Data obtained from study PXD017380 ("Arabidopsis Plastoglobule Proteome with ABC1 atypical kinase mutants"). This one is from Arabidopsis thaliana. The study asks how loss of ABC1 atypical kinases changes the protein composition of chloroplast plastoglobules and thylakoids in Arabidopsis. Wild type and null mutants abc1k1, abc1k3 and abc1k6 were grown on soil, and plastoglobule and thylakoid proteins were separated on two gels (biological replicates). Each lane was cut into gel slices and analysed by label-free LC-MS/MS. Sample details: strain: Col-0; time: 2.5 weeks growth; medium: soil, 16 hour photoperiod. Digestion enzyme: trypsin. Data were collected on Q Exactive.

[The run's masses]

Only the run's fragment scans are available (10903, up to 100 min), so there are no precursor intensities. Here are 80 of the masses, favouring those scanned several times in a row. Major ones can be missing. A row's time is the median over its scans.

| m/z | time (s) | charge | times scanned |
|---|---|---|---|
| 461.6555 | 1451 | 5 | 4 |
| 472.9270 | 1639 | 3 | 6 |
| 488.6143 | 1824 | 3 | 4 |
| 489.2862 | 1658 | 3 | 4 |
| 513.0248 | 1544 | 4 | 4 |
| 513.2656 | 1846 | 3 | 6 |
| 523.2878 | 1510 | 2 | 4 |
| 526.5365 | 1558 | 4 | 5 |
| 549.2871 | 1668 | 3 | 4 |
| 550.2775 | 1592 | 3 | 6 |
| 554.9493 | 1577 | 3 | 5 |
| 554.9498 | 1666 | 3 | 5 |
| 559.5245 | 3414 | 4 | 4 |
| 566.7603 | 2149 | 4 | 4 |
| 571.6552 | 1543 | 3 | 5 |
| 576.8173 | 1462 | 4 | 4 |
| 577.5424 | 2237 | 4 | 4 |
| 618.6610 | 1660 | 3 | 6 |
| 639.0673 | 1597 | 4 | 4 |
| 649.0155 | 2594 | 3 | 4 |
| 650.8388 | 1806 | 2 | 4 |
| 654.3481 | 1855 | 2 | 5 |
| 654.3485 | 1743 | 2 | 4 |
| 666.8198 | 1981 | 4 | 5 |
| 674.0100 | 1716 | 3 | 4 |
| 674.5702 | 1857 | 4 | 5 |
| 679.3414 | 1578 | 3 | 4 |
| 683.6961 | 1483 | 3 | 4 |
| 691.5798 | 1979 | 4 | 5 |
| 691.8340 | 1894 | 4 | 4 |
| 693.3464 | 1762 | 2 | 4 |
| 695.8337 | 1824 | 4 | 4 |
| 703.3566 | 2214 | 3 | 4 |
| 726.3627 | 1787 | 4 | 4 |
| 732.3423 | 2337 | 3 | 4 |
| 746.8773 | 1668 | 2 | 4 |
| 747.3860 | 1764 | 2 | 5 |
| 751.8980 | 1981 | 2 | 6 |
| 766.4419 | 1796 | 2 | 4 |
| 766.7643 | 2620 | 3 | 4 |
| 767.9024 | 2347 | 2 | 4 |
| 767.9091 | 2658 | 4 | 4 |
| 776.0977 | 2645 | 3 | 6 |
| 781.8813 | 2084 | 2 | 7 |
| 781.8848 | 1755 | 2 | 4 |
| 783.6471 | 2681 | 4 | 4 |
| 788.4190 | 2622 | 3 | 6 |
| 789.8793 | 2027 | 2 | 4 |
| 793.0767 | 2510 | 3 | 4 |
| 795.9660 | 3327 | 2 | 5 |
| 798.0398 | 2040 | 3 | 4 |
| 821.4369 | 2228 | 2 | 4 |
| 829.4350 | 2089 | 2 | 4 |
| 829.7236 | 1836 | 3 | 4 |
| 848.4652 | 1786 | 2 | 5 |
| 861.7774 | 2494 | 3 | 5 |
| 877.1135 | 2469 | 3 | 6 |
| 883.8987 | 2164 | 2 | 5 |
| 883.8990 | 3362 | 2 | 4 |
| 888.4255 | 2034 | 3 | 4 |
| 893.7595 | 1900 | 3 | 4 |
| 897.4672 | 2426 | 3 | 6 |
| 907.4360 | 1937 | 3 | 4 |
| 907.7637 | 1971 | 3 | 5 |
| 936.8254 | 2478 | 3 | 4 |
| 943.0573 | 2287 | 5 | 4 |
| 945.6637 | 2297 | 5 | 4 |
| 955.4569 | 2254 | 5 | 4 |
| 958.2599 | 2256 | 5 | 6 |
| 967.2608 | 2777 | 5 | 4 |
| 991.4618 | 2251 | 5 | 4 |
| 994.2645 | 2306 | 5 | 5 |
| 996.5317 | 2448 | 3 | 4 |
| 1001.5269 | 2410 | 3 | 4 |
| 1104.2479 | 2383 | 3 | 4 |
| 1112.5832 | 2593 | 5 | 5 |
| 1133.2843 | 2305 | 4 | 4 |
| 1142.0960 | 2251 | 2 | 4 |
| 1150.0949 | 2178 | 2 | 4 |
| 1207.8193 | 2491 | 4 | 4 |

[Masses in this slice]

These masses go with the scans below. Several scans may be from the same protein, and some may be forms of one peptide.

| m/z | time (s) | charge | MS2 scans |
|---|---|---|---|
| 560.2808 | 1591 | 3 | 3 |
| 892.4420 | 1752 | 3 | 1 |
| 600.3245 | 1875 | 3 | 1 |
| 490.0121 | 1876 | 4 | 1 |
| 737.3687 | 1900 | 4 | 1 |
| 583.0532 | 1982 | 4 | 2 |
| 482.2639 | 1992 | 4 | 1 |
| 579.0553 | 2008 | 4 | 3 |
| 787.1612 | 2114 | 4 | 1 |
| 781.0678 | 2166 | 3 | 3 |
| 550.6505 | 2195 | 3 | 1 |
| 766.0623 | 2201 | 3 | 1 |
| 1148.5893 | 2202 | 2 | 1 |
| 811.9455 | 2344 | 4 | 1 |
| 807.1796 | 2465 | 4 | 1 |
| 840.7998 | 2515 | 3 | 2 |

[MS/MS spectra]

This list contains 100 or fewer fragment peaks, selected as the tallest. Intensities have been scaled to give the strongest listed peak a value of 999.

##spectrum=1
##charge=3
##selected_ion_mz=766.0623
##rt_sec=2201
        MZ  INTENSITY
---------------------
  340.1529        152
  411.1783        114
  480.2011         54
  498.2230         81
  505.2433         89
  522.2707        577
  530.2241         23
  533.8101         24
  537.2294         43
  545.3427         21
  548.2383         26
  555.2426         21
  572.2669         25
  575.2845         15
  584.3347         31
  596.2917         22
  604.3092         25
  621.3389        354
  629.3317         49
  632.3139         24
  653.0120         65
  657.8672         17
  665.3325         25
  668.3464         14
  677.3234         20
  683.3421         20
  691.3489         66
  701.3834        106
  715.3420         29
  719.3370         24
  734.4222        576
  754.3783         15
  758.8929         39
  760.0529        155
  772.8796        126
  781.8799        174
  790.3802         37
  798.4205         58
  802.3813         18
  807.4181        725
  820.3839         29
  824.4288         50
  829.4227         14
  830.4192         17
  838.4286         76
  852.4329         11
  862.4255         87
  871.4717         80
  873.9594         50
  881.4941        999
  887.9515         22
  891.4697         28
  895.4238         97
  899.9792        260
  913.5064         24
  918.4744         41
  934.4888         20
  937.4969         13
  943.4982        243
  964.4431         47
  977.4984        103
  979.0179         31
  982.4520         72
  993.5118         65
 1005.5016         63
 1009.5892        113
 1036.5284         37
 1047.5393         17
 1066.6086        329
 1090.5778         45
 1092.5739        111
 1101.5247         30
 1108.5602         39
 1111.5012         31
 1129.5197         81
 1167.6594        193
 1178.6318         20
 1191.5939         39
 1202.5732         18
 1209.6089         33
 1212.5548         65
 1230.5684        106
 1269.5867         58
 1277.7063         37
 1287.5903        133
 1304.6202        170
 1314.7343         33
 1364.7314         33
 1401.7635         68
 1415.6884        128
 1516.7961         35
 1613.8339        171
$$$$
Rank 1: (-17.03)-QLDASGKPDSFTGKFLVPSYR [99%]
Peak assignments:
340.1529 b3
498.2230 b5
505.2433 y4-NH3
522.2707 y4
533.8101 y9^2+
537.2294 b6-H2O
548.2383 internal PDSFT
555.2426 b6
584.3347 y10^2+
604.3092 y5-NH3
621.3389 y5
653.0120 y18^3+
657.8672 y11^2+
665.3325 b7-H2O
683.3421 b7
701.3834 y12^2+
734.4222 y6
758.8929 y13^2+
760.0529 precursor-H2O^3+
772.8796 b15-H2O^2+
781.8799 b15^2+
798.4205 y14-H2O^2+
807.4181 y14^2+
829.4227 b16-H2O^2+
838.4286 b16^2+
871.4717 y15^2+
881.4941 y7
887.9515 b17^2+
891.4697 y16-NH3^2+
895.4238 b9
899.9792 y16^2+
934.4888 y17-H2O^2+
943.4982 y17^2+
964.4431 b10-H2O
979.0179 y18^2+
982.4520 b10
1009.5892 y8
1036.5284 y19^2+
1066.6086 y9
1101.5247 a11
1111.5012 b11-H2O
1129.5197 b11
1167.6594 y10
1202.5732 a12
1212.5548 b12-H2O
1230.5684 b12
1269.5867 b13-H2O
1287.5903 b13
1314.7343 y11
1401.7635 y12
1415.6884 b14
1516.7961 y13
1613.8339 y14

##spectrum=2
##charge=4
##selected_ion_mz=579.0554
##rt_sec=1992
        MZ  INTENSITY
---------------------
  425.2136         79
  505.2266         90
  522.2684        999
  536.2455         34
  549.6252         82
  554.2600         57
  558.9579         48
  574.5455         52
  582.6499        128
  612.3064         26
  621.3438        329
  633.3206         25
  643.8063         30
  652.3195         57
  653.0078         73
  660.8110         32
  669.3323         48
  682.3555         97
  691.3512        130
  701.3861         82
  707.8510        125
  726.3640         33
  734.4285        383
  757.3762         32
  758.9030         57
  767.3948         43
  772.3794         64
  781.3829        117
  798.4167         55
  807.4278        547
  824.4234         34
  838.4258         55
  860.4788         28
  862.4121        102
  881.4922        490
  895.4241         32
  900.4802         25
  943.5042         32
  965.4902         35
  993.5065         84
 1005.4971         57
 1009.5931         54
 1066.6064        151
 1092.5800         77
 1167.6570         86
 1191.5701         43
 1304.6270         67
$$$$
Against scan 1, the neutral mass is about 17.03 Da heavier. The peaks in common include that scan's y8, y9, y10, y12^2+, y13^2+, y14^2+, y17^2+ and y18^3+. Moved by the same mass: that scan's b13 to 1304.6270.
Rank 1: QLDASGKPDSFTGKFLVPSYR [99%]
Peak assignments:
425.2136 y3
522.2684 y4
554.2600 b6-H2O
574.5455 precursor-H2O^4+
621.3438 y5
643.8063 b13-H2O^2+
653.0078 y18^3+
682.3555 b7-H2O
691.3512 y19^3+
701.3861 y12^2+
707.8510 b14-H2O^2+
734.4285 y6
758.9030 y13^2+
781.3829 b15-H2O^2+
798.4167 y14-H2O^2+
807.4278 y14^2+
838.4258 b16-NH3^2+
881.4922 y7
895.4241 b9-NH3
943.5042 y17^2+
1009.5931 y8
1066.6064 y9
1167.6570 y10
1304.6270 b13

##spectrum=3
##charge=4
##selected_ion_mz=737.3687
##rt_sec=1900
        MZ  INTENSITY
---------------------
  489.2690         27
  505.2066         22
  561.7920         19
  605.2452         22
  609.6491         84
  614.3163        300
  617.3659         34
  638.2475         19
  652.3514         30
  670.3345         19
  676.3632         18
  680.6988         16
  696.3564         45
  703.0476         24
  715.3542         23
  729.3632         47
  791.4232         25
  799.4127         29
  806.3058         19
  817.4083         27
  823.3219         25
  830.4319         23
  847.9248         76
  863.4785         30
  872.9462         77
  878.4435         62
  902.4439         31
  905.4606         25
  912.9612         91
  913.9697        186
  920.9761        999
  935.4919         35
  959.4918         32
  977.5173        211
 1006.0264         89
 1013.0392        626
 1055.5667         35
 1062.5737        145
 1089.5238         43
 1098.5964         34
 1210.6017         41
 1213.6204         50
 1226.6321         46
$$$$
Rank 1: GGSTGYDNAVALPAGGR(+14.02)GDEEELVKENVK [15%] or GGSTGYDNAVALPAGGRGDE(+14.02)EELVKENVK [5%] or GGSTGYDNAVALPAGGRGDEE(+14.02)ELVKENVK [5%] or GGSTGYDNAVALPAGGRGDEEE(+14.02)LVKENVK [5%]
The fragments leave the site open.
Peak assignments, assuming the first:
489.2690 y4
505.2066 b6-H2O
614.3163 y17^3+
617.3659 y5
638.2475 b7
799.4127 y14-H2O^2+
806.3058 b9-NH3
823.3219 b9
920.9761 y17^2+
977.5173 y18^2+
1013.0392 y19^2+
1062.5737 y20^2+

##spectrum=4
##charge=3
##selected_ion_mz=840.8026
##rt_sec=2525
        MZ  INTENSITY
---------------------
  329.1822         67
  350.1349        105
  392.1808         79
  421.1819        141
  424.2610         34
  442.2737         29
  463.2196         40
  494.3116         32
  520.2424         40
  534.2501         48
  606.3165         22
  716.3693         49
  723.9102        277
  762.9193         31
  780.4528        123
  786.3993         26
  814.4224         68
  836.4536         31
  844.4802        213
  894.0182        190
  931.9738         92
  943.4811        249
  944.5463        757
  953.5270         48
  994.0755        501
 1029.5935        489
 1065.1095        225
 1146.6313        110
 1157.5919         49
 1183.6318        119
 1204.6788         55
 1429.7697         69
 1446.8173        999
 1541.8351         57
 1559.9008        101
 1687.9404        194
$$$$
Rank 1: IDYAAVTVQLPGGERVPFLFTVK [90%]
Peak assignments:
329.1822 internal TVQ
350.1349 internal DYA
392.1808 b3
463.2196 b4
534.2501 b5
716.3693 b7-H2O
723.9102 y13^2+
780.4528 y14^2+
844.4802 y15^2+
894.0182 y16^2+
943.4811 b9-H2O
944.5463 y17^2+
994.0755 y18^2+
1029.5935 y19^2+
1065.1095 y20^2+
1146.6313 y21^2+
1429.7697 y13-NH3
1446.8173 y13
1559.9008 y14
1687.9404 y15

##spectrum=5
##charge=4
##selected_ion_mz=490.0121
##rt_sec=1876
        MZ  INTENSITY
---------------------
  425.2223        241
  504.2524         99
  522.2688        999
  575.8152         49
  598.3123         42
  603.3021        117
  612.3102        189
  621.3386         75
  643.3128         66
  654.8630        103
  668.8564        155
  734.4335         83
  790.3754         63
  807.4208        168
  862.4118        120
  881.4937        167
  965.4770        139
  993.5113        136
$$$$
Against scan 2, the neutral mass is about 356.17 Da lighter. Shared peaks include scan 2's y3, y4, y5, y6, y7 and y14^2+.
Rank 1: ASGKPDSFTGKFLVPSYR [90%]
Peak assignments:
425.2223 y3
504.2524 y4-H2O
522.2688 y4
575.8152 y10-NH3^2+
603.3021 b12-H2O^2+
612.3102 b12^2+
621.3386 y5
643.3128 b7
668.8564 b13^2+
734.4335 y6
790.3754 b8
807.4208 y14^2+
881.4937 y7

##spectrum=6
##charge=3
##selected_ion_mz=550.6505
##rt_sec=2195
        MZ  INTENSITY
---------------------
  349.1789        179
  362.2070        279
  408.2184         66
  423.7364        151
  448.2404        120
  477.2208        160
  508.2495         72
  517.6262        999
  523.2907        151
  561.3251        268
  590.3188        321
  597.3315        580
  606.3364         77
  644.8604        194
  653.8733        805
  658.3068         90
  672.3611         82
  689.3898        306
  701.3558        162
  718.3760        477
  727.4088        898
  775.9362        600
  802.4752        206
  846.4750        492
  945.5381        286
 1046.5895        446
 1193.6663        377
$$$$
Rank 1: VPFLFTVKQLDASGK [99%]
Peak assignments:
362.2070 y4
423.7364 y8^2+
517.6262 y14^3+
590.3188 y6
597.3315 y11^2+
644.8604 b11^2+
653.8733 y12^2+
701.3558 y7-NH3
718.3760 y7
727.4088 y13^2+
775.9362 y14^2+
846.4750 y8
945.5381 y9
1046.5895 y10
1193.6663 y11

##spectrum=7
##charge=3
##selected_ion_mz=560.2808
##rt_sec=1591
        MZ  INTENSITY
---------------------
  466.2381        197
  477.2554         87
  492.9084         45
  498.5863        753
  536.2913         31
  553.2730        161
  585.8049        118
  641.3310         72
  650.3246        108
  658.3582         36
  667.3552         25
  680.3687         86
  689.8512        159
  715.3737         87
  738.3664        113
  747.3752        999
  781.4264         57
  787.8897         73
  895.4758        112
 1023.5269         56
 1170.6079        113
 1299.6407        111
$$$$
Rank 1: NAPPEFQNTKLM(+31.99)TR [85%]
Peak assignments:
466.2381 y11^3+
498.5863 y12^3+
585.8049 y9^2+
650.3246 y10^2+
680.3687 y5
689.8512 y11-H2O^2+
738.3664 y12-H2O^2+
747.3752 y12^2+
781.4264 y6
895.4758 y7
1023.5269 y8
1170.6079 y9
1299.6407 y10

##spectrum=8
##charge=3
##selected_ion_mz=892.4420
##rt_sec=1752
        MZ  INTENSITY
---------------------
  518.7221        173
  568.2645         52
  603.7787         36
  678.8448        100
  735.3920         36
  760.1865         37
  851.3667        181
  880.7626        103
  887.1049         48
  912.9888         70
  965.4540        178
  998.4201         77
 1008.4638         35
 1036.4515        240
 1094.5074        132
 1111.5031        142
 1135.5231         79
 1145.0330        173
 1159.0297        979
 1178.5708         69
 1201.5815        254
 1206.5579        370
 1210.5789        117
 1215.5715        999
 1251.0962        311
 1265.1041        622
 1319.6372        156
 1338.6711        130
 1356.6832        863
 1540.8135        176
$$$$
Rank 1: GRGGSTGYDNAVALPAGGRGDEEELVK [90%]
Peak assignments:
518.7221 b11^2+
568.2645 b12^2+
603.7787 b13^2+
678.8448 y13^2+
735.3920 y14^2+
851.3667 b9
912.9888 y18^2+
965.4540 b21^2+
1036.4515 b11
1094.5074 b23^2+
1135.5231 b12
1159.0297 b24^2+
1206.5579 b13
1215.5715 b25^2+
1265.1041 b26^2+
1319.6372 b14
1338.6711 y13-H2O
1356.6832 y13
1540.8135 y15

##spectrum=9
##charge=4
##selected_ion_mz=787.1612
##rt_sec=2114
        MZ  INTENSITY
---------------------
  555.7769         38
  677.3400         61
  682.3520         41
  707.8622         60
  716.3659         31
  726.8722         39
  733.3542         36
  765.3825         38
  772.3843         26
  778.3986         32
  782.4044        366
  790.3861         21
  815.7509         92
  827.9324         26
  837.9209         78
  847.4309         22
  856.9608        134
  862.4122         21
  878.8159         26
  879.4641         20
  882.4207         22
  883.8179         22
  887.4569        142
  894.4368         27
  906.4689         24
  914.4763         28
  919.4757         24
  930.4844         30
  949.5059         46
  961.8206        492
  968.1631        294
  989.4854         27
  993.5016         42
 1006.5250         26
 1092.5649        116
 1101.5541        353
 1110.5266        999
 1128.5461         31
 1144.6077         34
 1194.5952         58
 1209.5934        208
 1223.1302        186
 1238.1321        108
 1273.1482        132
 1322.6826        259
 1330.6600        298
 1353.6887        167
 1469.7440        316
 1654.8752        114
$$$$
Rank 1: QLDASGKPDSFTGKFLVPSYRGSSFLDPK via the M+1 peak [90%]
Peak assignments:
677.3400 y12^2+
682.3520 b7-H2O
707.8622 b14-H2O^2+
726.8722 y13^2+
782.4044 precursor-H2O^4+
790.3861 b15^2+
815.7509 y22^3+
837.9209 b16-H2O^2+
856.9608 y15^2+
887.4569 b17-H2O^2+
894.4368 b9-H2O
906.4689 y25^3+
949.5059 y17^2+
989.4854 y9-NH3
1006.5250 y9
1128.5461 b11-H2O
1223.1302 y22^2+
1353.6887 y12

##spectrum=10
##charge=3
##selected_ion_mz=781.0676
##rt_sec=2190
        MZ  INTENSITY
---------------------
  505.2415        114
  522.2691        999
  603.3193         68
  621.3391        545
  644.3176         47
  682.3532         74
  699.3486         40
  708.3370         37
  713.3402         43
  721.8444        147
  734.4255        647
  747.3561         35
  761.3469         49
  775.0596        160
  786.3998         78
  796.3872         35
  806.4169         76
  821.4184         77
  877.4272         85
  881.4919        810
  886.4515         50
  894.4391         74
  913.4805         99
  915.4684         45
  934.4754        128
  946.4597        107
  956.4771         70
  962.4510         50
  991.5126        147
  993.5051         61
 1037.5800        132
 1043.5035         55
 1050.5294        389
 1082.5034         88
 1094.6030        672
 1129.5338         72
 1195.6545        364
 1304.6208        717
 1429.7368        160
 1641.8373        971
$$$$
Compared with scan 2, this peptide measures about 27.99 Da heavier. Recurring here: scan 2's b13, y4, y5, y6 and y7. Shifted by that mass, divided by the ion's charge: scan 2's y8 to 1037.5800, y9 to 1094.6030, y10 to 1195.6545, y14^2+ to 821.4184.
Rank 1: QLDASGKPDSFTGK(+27.99)FLVPSYR [90%]
Peak assignments:
505.2415 y4-NH3
522.2691 y4
621.3391 y5
682.3532 b7-H2O
734.4255 y6
775.0596 precursor-H2O^3+
821.4184 y14^2+
881.4919 y7
894.4391 b9-H2O
993.5051 b19-H2O^2+
1037.5800 y8
1050.5294 y19^2+
1094.6030 y9
1195.6545 y10
1304.6208 b13
1641.8373 y14

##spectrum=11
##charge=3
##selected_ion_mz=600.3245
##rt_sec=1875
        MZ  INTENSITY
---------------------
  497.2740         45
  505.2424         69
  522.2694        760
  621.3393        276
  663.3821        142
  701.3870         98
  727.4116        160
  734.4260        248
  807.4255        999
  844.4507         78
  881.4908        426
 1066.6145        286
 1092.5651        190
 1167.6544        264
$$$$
Relative to scan 5, the neutral mass is about 158.07 Da lighter. The peaks in common include scan 5's y4, y5, y6, y7 and y14^2+.
Rank 1: GKPDSFTGKFLVPSYR [99%]
Peak assignments:
505.2424 y4-NH3
522.2694 y4
621.3393 y5
701.3870 y12^2+
734.4260 y6
807.4255 y14^2+
881.4908 y7
1066.6145 y9
1167.6544 y10

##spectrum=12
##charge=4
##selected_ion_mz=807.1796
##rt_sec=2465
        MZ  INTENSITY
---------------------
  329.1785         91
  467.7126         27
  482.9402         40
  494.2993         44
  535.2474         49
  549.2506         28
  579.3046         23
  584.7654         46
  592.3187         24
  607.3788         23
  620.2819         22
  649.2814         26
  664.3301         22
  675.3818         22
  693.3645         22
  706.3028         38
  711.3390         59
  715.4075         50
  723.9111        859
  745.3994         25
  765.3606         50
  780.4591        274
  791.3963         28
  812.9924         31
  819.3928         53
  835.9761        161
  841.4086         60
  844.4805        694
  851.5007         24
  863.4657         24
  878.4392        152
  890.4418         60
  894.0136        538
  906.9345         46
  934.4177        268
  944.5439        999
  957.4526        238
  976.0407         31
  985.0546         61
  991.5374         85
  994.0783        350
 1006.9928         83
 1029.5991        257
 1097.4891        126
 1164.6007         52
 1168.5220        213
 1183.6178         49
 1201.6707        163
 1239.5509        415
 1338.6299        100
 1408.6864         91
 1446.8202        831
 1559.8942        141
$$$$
Relative to scan 4, this peptide measures about 705.30 Da heavier. The peaks in common include scan 4's y13^2+, y14, y14^2+, y15^2+, y16^2+, y17^2+, y18^2+ and y19^2+. Moved by the same mass: scan 4's b3 to 1097.4891 (b9 here), b4 to 1168.5220 (b10 here), b5 to 1239.5509 (b11 here).
Rank 1: FKEEDGIDYAAVTVQLPGGERVPFLFTVK [99%]
Peak assignments:
467.7126 b8^2+
482.9402 y13^3+
494.2993 y4
549.2506 b9^2+
584.7654 b10^2+
607.3788 y5
620.2819 b11^2+
649.2814 b5
675.3818 y12^2+
706.3028 b6
711.3390 b13-H2O^2+
715.4075 y13-NH3^2+
723.9111 y13^2+
780.4591 y14^2+
791.3963 a7
819.3928 b7
835.9761 y15-NH3^2+
844.4805 y15^2+
851.5007 y7
890.4418 b16^2+
894.0136 y16^2+
934.4177 b8
944.5439 y17^2+
985.0546 y18-H2O^2+
994.0783 y18^2+
1029.5991 y19^2+
1097.4891 b9
1168.5220 b10
1239.5509 b11
1338.6299 b12
1446.8202 y13
1559.8942 y14

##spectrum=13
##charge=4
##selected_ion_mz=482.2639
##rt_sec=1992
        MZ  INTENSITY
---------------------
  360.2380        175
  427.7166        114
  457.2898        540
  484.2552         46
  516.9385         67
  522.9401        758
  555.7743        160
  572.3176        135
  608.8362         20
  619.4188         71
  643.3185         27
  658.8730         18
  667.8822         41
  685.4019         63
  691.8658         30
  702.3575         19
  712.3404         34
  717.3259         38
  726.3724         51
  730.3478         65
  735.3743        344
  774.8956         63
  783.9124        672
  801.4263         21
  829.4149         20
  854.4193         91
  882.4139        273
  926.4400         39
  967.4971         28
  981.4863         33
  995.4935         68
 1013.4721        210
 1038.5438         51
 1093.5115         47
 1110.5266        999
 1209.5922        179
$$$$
Rank 1: FLVPSYRGSSFLDPKGR [90%]
Peak assignments:
360.2380 y3
457.2898 b4
522.9401 y14^3+
572.3176 y5
685.4019 y6
691.8658 y12^2+
726.3724 b13-H2O^2+
735.3743 b13^2+
774.8956 b14-H2O^2+
783.9124 b14^2+

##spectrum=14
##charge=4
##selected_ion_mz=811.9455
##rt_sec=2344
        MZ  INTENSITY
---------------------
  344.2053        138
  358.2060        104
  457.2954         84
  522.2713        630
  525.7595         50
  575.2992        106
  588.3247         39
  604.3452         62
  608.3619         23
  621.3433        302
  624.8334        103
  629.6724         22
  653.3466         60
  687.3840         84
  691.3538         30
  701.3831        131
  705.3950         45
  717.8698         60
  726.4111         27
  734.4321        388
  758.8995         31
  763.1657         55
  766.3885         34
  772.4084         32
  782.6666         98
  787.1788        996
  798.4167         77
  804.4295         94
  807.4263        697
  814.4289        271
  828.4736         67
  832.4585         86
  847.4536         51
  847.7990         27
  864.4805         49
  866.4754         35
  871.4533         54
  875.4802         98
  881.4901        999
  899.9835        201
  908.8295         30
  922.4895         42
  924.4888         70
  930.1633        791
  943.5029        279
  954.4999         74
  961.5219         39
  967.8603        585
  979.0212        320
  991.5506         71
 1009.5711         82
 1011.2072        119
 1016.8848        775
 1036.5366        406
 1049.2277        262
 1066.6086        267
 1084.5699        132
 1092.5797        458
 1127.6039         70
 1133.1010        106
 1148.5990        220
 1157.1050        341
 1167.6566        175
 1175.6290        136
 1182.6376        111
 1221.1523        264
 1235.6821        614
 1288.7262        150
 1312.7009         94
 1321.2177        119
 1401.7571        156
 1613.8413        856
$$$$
Relative to scan 2, this peptide measures about 931.56 Da heavier. The peaks in common include that scan's y8, y9, y10, y12^2+, y13^2+, y14^2+, y17^2+ and y19^3+.
Rank 1: VPFLFTVKQLDASGKPDSFTGKFLVPSYR [99%]
Peak assignments:
522.2713 y4
604.3452 b5
621.3433 y5
687.3840 b6-H2O
691.3538 y19^3+
701.3831 y12^2+
705.3950 b6
734.4321 y6
758.8995 y13^2+
787.1788 y28^4+
798.4167 y14-H2O^2+
807.4263 y14^2+
814.4289 y22^3+
847.4536 y23^3+
871.4533 y15^2+
875.4802 b24^3+
881.4901 y7
899.9835 y16^2+
922.4895 b17^2+
930.1633 y25^3+
943.5029 y17^2+
967.8603 y26^3+
979.0212 y18^2+
1009.5711 y8
1016.8848 y27^3+
1036.5366 y19^2+
1049.2277 y28^3+
1066.6086 y9
1084.5699 y20-NH3^2+
1148.5990 y21-NH3^2+
1157.1050 y21^2+
1167.6566 y10
1182.6376 b22^2+
1221.1523 y22^2+
1288.7262 b11
1312.7009 b24^2+
1321.2177 y24^2+
1401.7571 y12
1613.8413 y14

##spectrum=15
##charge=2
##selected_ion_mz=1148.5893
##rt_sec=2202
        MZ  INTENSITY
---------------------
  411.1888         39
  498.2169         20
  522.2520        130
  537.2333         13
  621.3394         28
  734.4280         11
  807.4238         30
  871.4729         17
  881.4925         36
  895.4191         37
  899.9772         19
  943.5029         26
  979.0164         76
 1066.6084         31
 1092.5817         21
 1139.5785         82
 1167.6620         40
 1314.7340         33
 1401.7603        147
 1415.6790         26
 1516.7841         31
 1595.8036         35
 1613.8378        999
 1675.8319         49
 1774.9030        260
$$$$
Same neutral mass as scan 1, in a different charge state and at about the same time. Shared peaks include that scan's y12, y13, y14, y14^2+, y15^2+, y16^2+, y17^2+ and y18^2+.
Rank 1: (-17.03)-QLDASGKPDSFTGKFLVPSYR [99%]
Peak assignments:
411.1888 b4
498.2169 b5
537.2333 b6-H2O
621.3394 y5
734.4280 y6
807.4238 y14^2+
871.4729 y15^2+
881.4925 y7
895.4191 b9
899.9772 y16^2+
943.5029 y17^2+
979.0164 y18^2+
1066.6084 y9
1139.5785 precursor-H2O^2+
1167.6620 y10
1314.7340 y11
1401.7603 y12
1415.6790 b14
1516.7841 y13
1595.8036 y14-H2O
1613.8378 y14
1675.8319 b16
1774.9030 b17

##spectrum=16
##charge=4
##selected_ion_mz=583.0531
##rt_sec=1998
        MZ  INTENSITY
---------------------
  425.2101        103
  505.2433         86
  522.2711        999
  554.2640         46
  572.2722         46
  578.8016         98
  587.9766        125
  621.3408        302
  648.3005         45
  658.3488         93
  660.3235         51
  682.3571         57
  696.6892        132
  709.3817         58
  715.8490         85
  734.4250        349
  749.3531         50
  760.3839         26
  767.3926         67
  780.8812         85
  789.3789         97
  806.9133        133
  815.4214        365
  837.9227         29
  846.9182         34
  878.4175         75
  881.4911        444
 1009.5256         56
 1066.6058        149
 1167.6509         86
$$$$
Relative to scan 2, the neutral mass is about 15.99 Da heavier. Shared peaks include scan 2's y4, y5, y6, y7, y9 and y10. Shifted by that mass, divided by the ion's charge: scan 2's y14^2+ to 815.4214, y18^3+ to 658.3488, y19^3+ to 696.6892.
Rank 1: QLDASGKP(+15.99)DSFTGKFLVPSYR [50%]
Peak assignments:
505.2433 y4-NH3
522.2711 y4
554.2640 b6-H2O
572.2722 b6
578.8016 precursor-NH3^4+
621.3408 y5
658.3488 y18^3+
682.3571 b7-H2O
696.6892 y19^3+
715.8490 b14-H2O^2+
734.4250 y6
789.3789 b15-H2O^2+
806.9133 y14-NH3^2+
815.4214 y14^2+
881.4911 y7
1066.6058 y9
1167.6509 y10

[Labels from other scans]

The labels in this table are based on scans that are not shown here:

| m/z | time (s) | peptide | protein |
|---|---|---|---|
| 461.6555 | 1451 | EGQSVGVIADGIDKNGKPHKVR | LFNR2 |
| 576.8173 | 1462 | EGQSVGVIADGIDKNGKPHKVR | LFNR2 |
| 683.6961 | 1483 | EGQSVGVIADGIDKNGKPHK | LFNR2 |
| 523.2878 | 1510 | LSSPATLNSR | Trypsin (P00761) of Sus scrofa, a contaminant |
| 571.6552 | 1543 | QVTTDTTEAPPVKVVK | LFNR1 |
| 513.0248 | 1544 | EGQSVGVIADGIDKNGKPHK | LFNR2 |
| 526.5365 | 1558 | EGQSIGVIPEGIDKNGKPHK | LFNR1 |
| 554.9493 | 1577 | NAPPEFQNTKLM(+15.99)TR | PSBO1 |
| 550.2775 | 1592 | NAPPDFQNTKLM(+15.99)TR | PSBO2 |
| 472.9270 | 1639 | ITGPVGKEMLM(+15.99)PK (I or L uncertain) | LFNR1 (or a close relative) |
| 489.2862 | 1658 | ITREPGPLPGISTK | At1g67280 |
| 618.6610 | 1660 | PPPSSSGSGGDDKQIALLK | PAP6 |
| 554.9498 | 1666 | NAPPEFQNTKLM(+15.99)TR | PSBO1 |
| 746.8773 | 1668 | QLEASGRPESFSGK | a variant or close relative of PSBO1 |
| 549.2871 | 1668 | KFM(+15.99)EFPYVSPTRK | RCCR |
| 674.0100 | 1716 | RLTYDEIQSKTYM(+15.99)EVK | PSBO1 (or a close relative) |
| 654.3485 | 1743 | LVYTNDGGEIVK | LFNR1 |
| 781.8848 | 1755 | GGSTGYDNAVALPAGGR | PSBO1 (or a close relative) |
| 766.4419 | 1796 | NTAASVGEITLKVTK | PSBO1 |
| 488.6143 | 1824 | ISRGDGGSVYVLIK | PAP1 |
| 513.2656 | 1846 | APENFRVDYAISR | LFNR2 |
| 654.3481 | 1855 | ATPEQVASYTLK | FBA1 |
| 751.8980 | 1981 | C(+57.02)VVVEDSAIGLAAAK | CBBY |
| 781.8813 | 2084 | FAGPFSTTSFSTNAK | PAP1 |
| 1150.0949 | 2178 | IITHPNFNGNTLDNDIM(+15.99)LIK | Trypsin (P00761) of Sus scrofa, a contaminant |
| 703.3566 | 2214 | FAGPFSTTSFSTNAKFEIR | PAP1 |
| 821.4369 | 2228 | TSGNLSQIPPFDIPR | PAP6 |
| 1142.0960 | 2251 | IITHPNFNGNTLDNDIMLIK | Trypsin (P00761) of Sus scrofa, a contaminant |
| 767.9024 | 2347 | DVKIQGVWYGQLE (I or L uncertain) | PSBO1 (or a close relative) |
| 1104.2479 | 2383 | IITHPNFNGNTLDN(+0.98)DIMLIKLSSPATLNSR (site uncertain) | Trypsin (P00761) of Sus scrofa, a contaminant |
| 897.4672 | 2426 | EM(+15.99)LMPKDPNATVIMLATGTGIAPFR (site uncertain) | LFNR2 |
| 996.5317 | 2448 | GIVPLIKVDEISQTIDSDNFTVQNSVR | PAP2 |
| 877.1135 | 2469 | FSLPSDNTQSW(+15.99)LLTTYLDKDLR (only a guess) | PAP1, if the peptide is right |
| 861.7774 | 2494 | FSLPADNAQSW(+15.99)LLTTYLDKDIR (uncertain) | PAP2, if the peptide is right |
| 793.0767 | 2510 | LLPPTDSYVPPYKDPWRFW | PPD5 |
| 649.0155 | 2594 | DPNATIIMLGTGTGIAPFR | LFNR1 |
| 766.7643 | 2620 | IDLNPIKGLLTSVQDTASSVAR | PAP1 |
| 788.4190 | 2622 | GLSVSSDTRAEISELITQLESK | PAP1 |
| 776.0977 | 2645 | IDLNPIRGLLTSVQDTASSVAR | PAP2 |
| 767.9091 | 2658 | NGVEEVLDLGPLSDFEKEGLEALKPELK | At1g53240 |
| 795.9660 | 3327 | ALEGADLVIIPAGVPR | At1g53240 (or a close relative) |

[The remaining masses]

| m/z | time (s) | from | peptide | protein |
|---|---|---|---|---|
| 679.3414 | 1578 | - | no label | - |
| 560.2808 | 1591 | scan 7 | NAPPEFQNTKLM(+31.99)TR | PSBO1 |
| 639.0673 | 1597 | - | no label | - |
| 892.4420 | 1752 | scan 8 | GRGGSTGYDNAVALPAGGRGDEEELVK | PSBO1 |
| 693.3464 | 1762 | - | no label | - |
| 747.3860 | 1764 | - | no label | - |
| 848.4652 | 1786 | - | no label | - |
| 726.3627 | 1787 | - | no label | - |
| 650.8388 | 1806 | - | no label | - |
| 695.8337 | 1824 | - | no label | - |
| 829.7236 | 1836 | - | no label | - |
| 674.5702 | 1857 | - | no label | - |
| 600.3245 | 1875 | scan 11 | GKPDSFTGKFLVPSYR | PSBO1 |
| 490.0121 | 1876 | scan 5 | ASGKPDSFTGKFLVPSYR | PSBO1 |
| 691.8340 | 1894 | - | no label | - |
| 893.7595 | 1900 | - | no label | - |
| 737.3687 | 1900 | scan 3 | GGSTGYDNAVALPAGGR(+14.02)GDEEELVKENVK (only a guess) | PSBO1, if the peptide is right |
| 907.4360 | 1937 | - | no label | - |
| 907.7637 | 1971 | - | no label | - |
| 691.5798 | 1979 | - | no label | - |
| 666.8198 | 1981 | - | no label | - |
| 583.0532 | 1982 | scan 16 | QLDASGKP(+15.99)DSFTGKFLVPSYR (uncertain) | PSBO1, if the peptide is right |
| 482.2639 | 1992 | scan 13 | FLVPSYRGSSFLDPKGR | PSBO1 (or a close relative) |
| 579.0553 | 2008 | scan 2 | QLDASGKPDSFTGKFLVPSYR | PSBO1 |
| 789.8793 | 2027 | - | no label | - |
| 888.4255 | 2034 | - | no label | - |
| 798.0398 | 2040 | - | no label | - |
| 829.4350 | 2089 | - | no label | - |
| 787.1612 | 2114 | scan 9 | QLDASGKPDSFTGKFLVPSYRGSSFLDPK via the M+1 peak | PSBO1 |
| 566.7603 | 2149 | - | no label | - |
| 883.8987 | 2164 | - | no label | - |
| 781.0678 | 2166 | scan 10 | QLDASGKPDSFTGK(+27.99)FLVPSYR | PSBO1 |
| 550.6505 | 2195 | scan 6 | VPFLFTVKQLDASGK | PSBO1 |
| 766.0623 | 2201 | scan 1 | (-17.03)-QLDASGKPDSFTGKFLVPSYR | PSBO1 |
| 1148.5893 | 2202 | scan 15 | (-17.03)-QLDASGKPDSFTGKFLVPSYR | PSBO1 |
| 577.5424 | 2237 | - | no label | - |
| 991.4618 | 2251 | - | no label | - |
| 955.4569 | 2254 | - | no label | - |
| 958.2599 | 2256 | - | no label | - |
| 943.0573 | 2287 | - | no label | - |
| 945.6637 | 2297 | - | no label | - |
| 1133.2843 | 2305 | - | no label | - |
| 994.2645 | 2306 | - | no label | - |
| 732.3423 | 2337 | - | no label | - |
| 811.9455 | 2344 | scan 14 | VPFLFTVKQLDASGKPDSFTGKFLVPSYR | PSBO1 |
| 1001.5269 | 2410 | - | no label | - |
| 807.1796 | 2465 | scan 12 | FKEEDGIDYAAVTVQLPGGERVPFLFTVK | PSBO1 (or a close relative) |
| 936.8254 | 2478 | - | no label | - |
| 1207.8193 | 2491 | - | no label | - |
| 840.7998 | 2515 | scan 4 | IDYAAVTVQLPGGERVPFLFTVK | PSBO1 (or a close relative) |
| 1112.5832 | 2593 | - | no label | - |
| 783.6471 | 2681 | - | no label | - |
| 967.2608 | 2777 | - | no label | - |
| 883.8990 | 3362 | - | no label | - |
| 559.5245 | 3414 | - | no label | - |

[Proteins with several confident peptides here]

- Scans 1, 2, 4, 5, 6, 7, 8, 9, 10, 11, 12, 13, 14 and 15: 11 peptides of Oxygen-evolving enhancer protein 1-1, chloroplastic (PSBO1, P23321). These scans cover residues 153-166 and 188-272 of its 332 residues. 3 of the peptides could also come from a close relative. Scans 3 and 16 may belong here too.